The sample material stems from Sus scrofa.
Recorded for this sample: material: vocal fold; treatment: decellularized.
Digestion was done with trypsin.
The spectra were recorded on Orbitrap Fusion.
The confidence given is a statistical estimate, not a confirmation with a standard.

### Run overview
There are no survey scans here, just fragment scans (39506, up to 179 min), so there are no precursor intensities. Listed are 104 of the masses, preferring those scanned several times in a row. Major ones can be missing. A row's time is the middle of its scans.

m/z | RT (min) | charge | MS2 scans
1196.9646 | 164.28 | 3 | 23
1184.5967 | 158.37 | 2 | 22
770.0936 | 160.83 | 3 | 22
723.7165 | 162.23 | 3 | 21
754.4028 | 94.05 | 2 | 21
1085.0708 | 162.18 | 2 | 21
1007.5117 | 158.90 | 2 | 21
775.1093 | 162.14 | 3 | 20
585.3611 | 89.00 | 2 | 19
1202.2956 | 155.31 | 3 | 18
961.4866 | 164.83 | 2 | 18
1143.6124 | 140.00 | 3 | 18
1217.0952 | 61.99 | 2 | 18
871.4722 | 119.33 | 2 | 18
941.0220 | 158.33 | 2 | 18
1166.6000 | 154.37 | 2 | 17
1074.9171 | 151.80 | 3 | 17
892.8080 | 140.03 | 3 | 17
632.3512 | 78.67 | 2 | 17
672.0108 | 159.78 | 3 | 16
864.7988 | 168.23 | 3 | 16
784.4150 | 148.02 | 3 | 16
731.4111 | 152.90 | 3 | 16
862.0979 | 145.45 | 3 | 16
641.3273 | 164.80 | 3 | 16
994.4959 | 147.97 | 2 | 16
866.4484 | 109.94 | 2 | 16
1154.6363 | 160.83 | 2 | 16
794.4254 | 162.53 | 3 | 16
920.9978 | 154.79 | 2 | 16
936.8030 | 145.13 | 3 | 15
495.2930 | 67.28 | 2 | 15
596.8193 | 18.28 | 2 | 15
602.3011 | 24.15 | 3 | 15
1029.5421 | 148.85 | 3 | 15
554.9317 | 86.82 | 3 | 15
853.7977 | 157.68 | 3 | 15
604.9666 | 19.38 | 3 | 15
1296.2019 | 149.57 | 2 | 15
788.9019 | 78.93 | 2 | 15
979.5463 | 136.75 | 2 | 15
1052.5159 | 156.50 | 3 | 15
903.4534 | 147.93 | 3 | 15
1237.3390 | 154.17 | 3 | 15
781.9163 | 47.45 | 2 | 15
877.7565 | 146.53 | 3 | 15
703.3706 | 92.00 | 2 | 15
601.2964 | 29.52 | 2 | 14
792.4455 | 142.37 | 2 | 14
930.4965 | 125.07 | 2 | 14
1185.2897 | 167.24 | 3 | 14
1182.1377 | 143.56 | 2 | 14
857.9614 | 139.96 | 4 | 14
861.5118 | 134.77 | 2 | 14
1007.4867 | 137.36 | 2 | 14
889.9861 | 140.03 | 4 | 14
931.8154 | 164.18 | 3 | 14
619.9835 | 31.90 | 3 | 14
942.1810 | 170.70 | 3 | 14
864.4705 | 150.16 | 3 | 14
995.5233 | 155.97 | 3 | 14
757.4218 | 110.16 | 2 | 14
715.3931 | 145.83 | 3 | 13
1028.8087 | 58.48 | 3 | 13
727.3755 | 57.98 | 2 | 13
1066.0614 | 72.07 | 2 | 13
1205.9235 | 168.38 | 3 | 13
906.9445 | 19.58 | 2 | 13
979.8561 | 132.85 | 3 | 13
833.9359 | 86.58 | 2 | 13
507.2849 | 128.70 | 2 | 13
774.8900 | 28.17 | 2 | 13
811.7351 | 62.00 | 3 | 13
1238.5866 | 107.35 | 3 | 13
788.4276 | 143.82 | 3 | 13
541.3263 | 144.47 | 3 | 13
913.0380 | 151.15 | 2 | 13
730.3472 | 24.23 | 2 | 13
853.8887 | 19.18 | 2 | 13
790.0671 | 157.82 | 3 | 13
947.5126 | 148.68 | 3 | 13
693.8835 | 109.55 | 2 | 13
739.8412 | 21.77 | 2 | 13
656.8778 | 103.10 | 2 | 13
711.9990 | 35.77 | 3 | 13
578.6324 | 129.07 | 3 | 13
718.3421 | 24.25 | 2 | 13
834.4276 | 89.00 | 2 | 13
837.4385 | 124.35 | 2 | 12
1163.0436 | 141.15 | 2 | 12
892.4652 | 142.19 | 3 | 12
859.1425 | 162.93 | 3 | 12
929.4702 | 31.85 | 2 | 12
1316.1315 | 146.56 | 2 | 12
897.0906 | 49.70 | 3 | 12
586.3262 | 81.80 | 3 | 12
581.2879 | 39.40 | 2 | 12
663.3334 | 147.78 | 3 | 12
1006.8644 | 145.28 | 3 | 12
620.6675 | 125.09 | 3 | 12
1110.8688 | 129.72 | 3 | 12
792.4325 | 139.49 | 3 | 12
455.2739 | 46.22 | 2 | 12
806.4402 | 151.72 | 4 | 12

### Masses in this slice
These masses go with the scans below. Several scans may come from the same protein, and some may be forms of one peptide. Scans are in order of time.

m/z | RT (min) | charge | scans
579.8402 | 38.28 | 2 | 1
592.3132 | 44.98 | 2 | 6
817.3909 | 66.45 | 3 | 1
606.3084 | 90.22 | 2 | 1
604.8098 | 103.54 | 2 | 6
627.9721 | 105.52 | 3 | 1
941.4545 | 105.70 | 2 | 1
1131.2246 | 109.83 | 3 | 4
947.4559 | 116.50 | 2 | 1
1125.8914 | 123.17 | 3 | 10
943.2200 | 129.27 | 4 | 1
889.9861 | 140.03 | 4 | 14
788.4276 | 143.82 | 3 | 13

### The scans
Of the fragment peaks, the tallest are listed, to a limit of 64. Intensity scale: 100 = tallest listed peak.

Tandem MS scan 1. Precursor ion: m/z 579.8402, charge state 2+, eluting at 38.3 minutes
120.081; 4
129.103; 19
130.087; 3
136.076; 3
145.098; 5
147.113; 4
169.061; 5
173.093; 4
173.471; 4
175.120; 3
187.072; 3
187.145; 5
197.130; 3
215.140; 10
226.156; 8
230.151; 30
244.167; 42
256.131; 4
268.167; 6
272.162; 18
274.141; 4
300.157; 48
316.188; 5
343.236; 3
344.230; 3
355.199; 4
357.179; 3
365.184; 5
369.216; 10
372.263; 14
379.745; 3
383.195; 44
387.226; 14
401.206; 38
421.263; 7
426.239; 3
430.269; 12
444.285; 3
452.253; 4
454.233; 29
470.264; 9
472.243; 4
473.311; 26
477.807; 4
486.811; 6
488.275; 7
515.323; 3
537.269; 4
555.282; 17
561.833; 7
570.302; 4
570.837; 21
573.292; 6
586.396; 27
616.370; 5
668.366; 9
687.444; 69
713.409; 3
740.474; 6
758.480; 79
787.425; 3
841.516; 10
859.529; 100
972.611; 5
Peak assignments:
  129.103 y1-H2O
  130.087 y1-NH3
  145.098 int(TA-CO)
  147.113 y1
  169.061 b2-H2O
  173.093 int(TA)
  187.072 b2
  187.145 int(LT-CO)
  197.130 int(LT-H2O)
  215.140 int(LT)
  226.156 y2-H2O
  230.151 int(TK)
  244.167 y2
  256.131 int(TAT-H2O)
  272.162 a3
  274.141 int(TAT)
  300.157 b3
  316.188 int(TIT)
  343.236 int(ITK)
  344.230 y6++
  372.263 y3
  379.745 y7++
  383.195 b4-H2O
  387.226 int(LTAT)
  401.206 b4
  421.263 y8-H2O++
  430.269 y8++
  444.285 int(TITK)
  454.233 b5-H2O
  472.243 b5
  473.311 y4
  477.807 y9-H2O++
  486.811 y9++
  555.282 b6-H2O
  570.837 prec-H2O++
  573.292 b6
  586.396 y5
  668.366 b7-H2O
  687.444 y6
  740.474 y7-H2O
  758.480 y7
  787.425 b8
  841.516 y8-H2O
  859.529 y8
  972.611 y9
Sequence: [Formyl]-SALTATITKPK (prob. 0.90)

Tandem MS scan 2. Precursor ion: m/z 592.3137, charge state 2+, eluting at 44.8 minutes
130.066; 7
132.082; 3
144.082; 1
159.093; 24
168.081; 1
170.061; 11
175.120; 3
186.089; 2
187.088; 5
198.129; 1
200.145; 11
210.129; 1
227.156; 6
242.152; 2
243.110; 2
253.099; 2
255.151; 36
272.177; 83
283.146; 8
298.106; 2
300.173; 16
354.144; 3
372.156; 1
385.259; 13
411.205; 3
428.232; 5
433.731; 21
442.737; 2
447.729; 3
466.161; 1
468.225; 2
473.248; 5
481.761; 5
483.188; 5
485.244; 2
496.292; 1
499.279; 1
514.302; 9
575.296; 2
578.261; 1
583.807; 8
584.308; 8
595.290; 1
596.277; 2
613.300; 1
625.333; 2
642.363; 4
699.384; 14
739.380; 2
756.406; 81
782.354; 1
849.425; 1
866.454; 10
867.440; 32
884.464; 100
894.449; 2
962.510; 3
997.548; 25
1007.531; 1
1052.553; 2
Peak assignments:
  159.093 Imm-W
  175.120 y1
  186.089 int(QG)
  242.152 int(LQ)
  243.110 int(QGG)
  255.151 y2-NH3
  272.177 y2
  300.173 b2
  372.156 int(GGQE)
  385.259 y3
  411.205 b3-NH3
  428.232 b3
  433.731 y8-H2O++
  442.737 y8++
  468.225 b4-NH3
  496.292 y4-H2O
  499.279 y9++
  514.302 y4
  583.807 prec-NH3++
  584.308 prec-NH3++ isotope
  625.333 y5-NH3
  642.363 y5
  699.384 y6
  739.380 y7-NH3
  756.406 y7
  782.354 b7-NH3
  866.454 y8-H2O
  867.440 y8-NH3
  884.464 y8
  894.449 b8-H2O
  997.548 y9
Sequence: WLQGGQELPR (prob. 0.99)

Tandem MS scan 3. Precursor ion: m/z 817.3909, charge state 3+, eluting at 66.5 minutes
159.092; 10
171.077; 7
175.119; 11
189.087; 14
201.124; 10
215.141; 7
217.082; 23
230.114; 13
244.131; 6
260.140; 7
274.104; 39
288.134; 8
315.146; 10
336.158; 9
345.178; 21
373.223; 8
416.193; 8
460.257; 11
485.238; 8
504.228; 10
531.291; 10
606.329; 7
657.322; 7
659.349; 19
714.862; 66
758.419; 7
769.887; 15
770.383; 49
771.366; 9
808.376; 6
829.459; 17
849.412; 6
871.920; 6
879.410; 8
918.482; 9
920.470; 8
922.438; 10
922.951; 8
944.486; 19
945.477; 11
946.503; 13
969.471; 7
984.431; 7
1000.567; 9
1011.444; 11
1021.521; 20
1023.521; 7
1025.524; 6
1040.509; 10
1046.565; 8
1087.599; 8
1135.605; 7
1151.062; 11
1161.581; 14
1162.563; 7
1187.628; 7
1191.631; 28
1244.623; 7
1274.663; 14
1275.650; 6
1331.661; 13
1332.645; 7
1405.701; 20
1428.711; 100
Peak assignments:
  159.092 Imm-W
  175.119 y1
  189.087 a2
  217.082 b2
  244.131 int(GK[Carboxymethyl])
  260.140 int(TW-CO)
  274.104 b3
  288.134 int(TW)
  315.146 int(WQ)
  336.158 int(SFT)
  373.223 y3
  416.193 int(TWQ)
  460.257 y4
  485.238 int(PSGGK[Carboxymethyl])
  531.291 y5
  657.322 y13-H2O++
  659.349 y6
  714.862 y14++
  758.419 y7
  769.887 y15-H2O++
  770.383 y15-NH3++
  829.459 y8
  871.920 y16++
  944.486 y9
  1244.623 y12
  1331.661 y13
  1428.711 y14
Sequence: SEGVSFTWQPSGGK[Carboxymethyl]DAVQASPTR (prob. 0.70)

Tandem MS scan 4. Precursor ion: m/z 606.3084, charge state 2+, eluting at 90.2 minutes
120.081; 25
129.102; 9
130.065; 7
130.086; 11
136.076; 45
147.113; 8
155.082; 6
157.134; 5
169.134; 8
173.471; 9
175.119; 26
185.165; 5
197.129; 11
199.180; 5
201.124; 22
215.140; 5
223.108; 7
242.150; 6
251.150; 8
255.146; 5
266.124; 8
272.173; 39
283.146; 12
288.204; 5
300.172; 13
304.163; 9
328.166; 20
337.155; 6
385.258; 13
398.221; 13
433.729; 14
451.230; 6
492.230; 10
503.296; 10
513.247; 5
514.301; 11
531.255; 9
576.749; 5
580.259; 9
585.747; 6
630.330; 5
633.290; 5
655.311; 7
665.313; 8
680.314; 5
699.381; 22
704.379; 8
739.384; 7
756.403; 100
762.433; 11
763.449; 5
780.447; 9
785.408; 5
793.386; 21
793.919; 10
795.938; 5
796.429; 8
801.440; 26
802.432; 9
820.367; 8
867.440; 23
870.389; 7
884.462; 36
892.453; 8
Against scan 2, this peptide measures about 27.99 Da heavier. The peaks in common include that scan's y1, y2, y3, y4, y6, y7 and y8. Shifted by that mass: scan 2's b2 to 328.166.
Peak assignments:
  175.119 y1
  242.150 int(LQ)
  255.146 y2-NH3
  272.173 y2
  300.172 a2
  328.166 b2
  385.258 y3
  433.729 y8-H2O++
  513.247 b4
  514.301 y4
  680.314 b6-H2O
  699.381 y6
  739.384 y7-NH3
  756.403 y7
  867.440 y8-NH3
  884.462 y8
Sequence: [Formyl]-WLQGGQELPR (prob. 0.90)

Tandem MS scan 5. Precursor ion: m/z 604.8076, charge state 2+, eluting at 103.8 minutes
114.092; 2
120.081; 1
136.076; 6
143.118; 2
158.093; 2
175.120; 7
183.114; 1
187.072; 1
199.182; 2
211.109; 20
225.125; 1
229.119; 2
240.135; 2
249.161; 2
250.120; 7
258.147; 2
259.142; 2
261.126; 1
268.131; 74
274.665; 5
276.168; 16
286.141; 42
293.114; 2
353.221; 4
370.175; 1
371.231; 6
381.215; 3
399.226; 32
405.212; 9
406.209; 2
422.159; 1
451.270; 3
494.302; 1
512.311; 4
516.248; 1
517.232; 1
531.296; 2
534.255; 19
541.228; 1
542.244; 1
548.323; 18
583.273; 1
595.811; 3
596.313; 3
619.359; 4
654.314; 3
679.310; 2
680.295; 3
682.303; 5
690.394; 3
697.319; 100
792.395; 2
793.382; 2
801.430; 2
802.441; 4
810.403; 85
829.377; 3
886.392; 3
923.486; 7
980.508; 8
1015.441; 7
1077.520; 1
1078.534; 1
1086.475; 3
Peak assignments:
  120.081 Imm-F
  158.093 y1-NH3
  175.120 y1
  211.109 b2-H2O
  229.119 b2
  258.147 a3
  268.131 b3-H2O
  286.141 b3
  371.231 a4
  381.215 b4-H2O
  399.226 b4
  494.302 b5-H2O
  512.311 b5
  583.273 y5
  595.811 prec-H2O++
  596.313 prec-H2O++ isotope
  680.295 y6-NH3
  697.319 y6
  793.382 y7-NH3
  810.403 y7
  923.486 y8
  980.508 y9
Sequence: DIGLLNFGM[Oxidation]GR (prob. 0.75)

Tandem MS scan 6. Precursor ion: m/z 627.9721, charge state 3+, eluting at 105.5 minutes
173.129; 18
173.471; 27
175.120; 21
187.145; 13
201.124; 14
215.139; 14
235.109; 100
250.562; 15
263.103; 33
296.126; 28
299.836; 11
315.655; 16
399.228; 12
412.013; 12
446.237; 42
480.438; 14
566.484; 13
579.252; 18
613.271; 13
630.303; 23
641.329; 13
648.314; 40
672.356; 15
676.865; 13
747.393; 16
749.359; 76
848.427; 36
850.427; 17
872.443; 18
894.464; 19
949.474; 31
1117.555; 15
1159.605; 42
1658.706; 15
Peak assignments:
  173.129 int(TV-CO)
  175.120 y1
  187.145 int(LT-CO)
  201.124 int(TV)
  215.139 int(LT)
  235.109 a2
  263.103 b2
  315.655 y5-H2O++
  446.237 y4
  630.303 y5-H2O
  648.314 y5
  749.359 y6
  848.427 y7
  949.474 y8
  1159.605 y10
Sequence: DFFPSEPLTVTW[Oxidation]SPSR (prob. 0.75)

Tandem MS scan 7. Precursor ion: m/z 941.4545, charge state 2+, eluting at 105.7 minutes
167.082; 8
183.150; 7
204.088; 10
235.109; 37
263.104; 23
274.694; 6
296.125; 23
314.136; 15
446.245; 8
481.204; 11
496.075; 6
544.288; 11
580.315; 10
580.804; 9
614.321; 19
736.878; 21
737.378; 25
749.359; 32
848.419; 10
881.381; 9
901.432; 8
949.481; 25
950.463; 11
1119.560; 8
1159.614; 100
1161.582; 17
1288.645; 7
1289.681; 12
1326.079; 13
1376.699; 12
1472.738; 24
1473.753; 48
Peak assignments:
  235.109 a2
  263.104 b2
  296.125 int(PSE-H2O)
  314.136 int(PSE)
  580.315 y10++
  736.878 y13++
  737.378 y13++ isotope
  749.359 y6
  848.419 y7
  949.481 y8
  1159.614 y10
  1288.645 y11
  1472.738 y13
Sequence: DFFPSEPLTVTW[Oxidation]SPSR (prob. 0.30); DFFPSEPLTVTWSP[Oxidation]SR (prob. 0.05)

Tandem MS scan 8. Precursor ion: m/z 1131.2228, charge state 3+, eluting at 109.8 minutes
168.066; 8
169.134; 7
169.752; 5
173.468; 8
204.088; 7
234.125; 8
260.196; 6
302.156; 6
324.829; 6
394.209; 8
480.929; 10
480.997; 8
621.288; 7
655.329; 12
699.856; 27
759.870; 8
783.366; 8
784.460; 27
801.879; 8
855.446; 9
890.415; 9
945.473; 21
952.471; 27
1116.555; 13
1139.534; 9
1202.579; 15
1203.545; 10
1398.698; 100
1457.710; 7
Peak assignments:
  234.125 a2
  260.196 y2
  394.209 int(PPAQ)
  655.329 b6
  699.856 y12++
  784.460 y7
  945.473 y8
  1116.555 b11
  1202.579 y10
  1398.698 y12
Sequence: NFPPAQAGGLYTM[Oxidation]SSQLTLPVEQC[Carboxymethyl]PADQILK (prob. 0.90)

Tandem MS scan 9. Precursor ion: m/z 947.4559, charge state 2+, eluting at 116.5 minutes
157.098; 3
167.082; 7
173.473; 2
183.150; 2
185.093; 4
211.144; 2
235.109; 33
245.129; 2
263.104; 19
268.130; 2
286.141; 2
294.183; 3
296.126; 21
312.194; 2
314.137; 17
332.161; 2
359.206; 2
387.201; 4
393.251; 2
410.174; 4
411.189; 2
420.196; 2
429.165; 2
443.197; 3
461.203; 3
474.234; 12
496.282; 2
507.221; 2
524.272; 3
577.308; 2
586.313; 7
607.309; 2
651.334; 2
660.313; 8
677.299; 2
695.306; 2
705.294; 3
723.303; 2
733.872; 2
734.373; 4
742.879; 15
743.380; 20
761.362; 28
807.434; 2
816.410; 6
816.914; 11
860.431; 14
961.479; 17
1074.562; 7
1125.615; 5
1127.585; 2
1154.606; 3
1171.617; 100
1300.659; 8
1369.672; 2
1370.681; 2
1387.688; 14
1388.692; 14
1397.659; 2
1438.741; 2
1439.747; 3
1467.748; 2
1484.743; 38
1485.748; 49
Peak assignments:
  157.098 int(PS-CO)
  167.082 int(PS-H2O)
  183.150 int(PL-CO)
  185.093 int(PS)
  211.144 int(PL)
  235.109 a2
  245.129 int(FP)
  263.104 b2
  294.183 int(PLT-H2O)
  296.126 int(PSE-H2O)
  312.194 int(PLT)
  314.137 int(PSE)
  332.161 int(FPS)
  359.206 y3
  387.201 int(VTW)
  410.174 b3
  411.189 int(PSEP)
  461.203 int(FPSE)
  474.234 y4
  507.221 b4
  524.272 int(PSEPL)
  577.308 y10-H2O++
  586.313 y10++
  660.313 y5
  695.306 a6
  705.294 b6-H2O
  723.303 b6
  733.872 y13-H2O++
  734.373 y13-H2O++ isotope
  742.879 y13++
  743.380 y13++ isotope
  761.362 y6
  816.410 y14++
  816.914 y14++ isotope
  860.431 y7
  961.479 y8
  1074.562 y9
  1171.617 y10
  1300.659 y11
  1369.672 y12-H2O
  1370.681 y12-H2O isotope
  1387.688 y12
  1388.692 y12 isotope
  1484.743 y13
  1485.748 y13 isotope
Sequence: DFFPSEPLTVTWS[Formyl]PSR (prob. 0.50); DFFPSEPLTVTWSPS[Formyl]R (prob. 0.35)

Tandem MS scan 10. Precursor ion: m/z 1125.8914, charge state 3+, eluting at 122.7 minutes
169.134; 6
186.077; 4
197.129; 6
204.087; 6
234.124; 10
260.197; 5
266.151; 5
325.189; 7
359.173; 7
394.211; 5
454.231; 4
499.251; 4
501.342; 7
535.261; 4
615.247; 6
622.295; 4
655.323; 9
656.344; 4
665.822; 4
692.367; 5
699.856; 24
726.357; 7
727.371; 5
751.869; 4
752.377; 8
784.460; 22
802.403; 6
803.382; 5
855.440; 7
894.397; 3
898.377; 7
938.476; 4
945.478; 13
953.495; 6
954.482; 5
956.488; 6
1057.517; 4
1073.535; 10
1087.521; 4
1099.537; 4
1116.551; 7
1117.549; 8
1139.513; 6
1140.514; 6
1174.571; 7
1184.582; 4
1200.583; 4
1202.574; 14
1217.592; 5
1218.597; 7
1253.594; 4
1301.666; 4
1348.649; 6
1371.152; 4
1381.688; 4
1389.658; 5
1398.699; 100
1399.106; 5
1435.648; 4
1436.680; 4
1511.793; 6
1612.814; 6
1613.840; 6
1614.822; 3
Against scan 8, the neutral mass is about 15.99 Da lighter. The peaks in common include that scan's b6, b11, y2, y7, y8, y10, y12 and y12++.
Peak assignments:
  169.134 int(PV-CO)
  197.129 int(PV)
  234.124 a2
  260.197 y2
  266.151 int(PPA)
  359.173 b3
  394.211 int(PPAQ)
  454.231 int(PVEQ)
  501.342 y4
  615.247 int(PVEQC[Carboxymethyl])
  655.323 b6
  699.856 y12++
  726.357 b7
  784.460 y7
  945.478 y8
  953.495 b10
  1073.535 y9
  1099.537 b11-NH3
  1116.551 b11
  1117.549 b11 isotope
  1184.582 y10-H2O
  1200.583 b12-NH3
  1202.574 y10
  1217.592 b12
  1301.666 y11
  1348.649 b13
  1381.688 y12-NH3
  1398.699 y12
  1435.648 b14
  1511.793 y13
  1612.814 y14
Sequence: NFPPAQAGGLYTMSSQLTLPVEQC[Carboxymethyl]PADQILK (prob. 0.99)

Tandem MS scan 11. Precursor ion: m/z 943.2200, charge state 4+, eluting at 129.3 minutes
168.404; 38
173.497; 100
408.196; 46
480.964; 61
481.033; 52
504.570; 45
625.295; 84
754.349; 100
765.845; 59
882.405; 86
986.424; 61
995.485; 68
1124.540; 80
Peak assignments:
  625.295 y5
  754.349 y6
  882.405 y7
  995.485 y8
  1124.540 y9
Sequence: LSELEDLLPSRPEVPNIIGDTEEVELQEFDSTR (prob. 0.60)

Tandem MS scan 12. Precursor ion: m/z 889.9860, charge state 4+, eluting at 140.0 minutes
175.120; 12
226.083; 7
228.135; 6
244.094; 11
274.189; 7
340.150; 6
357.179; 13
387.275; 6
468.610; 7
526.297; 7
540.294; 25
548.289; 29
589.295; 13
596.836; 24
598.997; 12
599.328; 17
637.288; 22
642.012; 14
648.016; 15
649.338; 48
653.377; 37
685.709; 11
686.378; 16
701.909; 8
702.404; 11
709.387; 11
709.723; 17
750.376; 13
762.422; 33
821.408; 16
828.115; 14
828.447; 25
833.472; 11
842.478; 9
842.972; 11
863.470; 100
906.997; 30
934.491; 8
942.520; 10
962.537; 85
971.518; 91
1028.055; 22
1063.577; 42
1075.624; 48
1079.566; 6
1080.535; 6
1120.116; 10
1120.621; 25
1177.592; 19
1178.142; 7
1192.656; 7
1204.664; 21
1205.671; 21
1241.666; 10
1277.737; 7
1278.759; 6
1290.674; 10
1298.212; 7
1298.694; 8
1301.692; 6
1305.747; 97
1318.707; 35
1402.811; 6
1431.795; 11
Peak assignments:
  175.120 y1
  226.083 int(NE-H2O)
  228.135 int(QV)
  244.094 int(NE)
  274.189 y2
  357.179 int(LNE)
  387.275 y3
  540.294 b9++
  548.289 y4
  596.836 b10++
  637.288 int(PPPSEE)
  648.016 b17+++
  649.338 y5
  653.377 b11++
  685.709 b18+++
  701.909 b12++
  709.387 b19+++
  709.723 b19+++ isotope
  762.422 y6
  828.115 b22+++
  828.447 b22+++ isotope
  833.472 b15-H2O++
  842.478 b15++
  842.972 b15++ isotope
  863.470 y7
  906.997 b16++
  942.520 b8
  962.537 y8
  971.518 b17++
  1028.055 b18++
  1063.577 b19++
  1075.624 y9
  1079.566 b9
  1120.116 b20++
  1120.621 b20++ isotope
  1192.656 b10
  1204.664 y10
  1205.671 y10 isotope
  1241.666 b22++
  1298.212 b23++
  1301.692 y11-NH3
  1305.747 b11
  1318.707 y11
  1402.811 b12
  1431.795 y12
Sequence: VNTFRPQVHLLPPPSEELALNELVTLTC[Carboxymethyl]LVR (prob. 0.99)

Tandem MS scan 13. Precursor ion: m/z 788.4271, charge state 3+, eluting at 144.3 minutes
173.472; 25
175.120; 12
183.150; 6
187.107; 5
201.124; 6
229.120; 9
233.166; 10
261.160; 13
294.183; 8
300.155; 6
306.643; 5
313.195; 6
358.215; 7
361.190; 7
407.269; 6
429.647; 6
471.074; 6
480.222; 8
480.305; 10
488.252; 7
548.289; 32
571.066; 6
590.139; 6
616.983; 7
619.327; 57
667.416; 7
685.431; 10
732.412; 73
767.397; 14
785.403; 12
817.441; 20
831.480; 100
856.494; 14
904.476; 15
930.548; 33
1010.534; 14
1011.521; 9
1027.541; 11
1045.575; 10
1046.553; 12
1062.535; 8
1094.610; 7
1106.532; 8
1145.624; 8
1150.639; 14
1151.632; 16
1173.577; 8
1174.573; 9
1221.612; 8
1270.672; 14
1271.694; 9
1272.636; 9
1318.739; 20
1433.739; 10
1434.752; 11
Peak assignments:
  175.120 y1
  233.166 a2
  261.160 b2
  358.215 b3
  488.252 int(PAGYV)
  548.289 y4
  619.327 y5
  667.416 b6-H2O
  685.431 b6
  732.412 y6
  831.480 y7
  930.548 y8
  1150.639 y10
  1151.632 y10 isotope
  1270.672 b13
  1433.739 b14
  1434.752 b14 isotope
Sequence: IFPLTLGSSEPAGYVVIAC[Carboxymethyl]LVR (prob. 0.99)

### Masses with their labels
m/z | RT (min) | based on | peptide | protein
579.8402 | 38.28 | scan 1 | [Formyl]-SALTATITKPK | IgM (A0A480QMR6)
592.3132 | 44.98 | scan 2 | WLQGGQELPR | IgM (A0A480QMR6)
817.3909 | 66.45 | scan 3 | SEGVSFTWQPSGGK[Carboxymethyl]DAVQASPTR (uncertain) | IgM (A0A480QMR6), if the peptide is right
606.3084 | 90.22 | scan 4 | [Formyl]-WLQGGQELPR | IgM (A0A480QMR6)
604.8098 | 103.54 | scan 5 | DIGLLNFGM[Oxidation]GR (uncertain) | -
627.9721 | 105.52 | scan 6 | DFFPSEPLTVTW[Oxidation]SPSR (uncertain) | IgM (A0A480QMR6), if the peptide is right
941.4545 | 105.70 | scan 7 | DFFPSEPLTVTW[Oxidation]SPSR (only a guess) | IgM (A0A480QMR6), if the peptide is right
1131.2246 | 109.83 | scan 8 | NFPPAQAGGLYTM[Oxidation]SSQLTLPVEQC[Carboxymethyl]PADQILK | IgM (A0A480QMR6)
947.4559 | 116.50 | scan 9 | DFFPSEPLTVTWS[Formyl]PSR (site uncertain) | IgM (A0A480QMR6)
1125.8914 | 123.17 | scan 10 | NFPPAQAGGLYTMSSQLTLPVEQC[Carboxymethyl]PADQILK | IgM (A0A480QMR6)
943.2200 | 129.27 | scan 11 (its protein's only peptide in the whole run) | LSELEDLLPSRPEVPNIIGDTEEVELQEFDSTR (uncertain) | DNAJA2, if the peptide is right (rests on one peptide)
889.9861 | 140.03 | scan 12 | VNTFRPQVHLLPPPSEELALNELVTLTC[Carboxymethyl]LVR | IgM (A0A480QMR6)
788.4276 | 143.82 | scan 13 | IFPLTLGSSEPAGYVVIAC[Carboxymethyl]LVR | IgM (A0A480QMR6)

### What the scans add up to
- Scans 1, 2, 4, 8, 9, 10, 12 and 13: 6 peptides of IgM (A0A480QMR6). These scans cover residues 47-84, 91-121, 240-281 and 292-301 of its 381 residues. Scans 3, 6 and 7 may belong here too.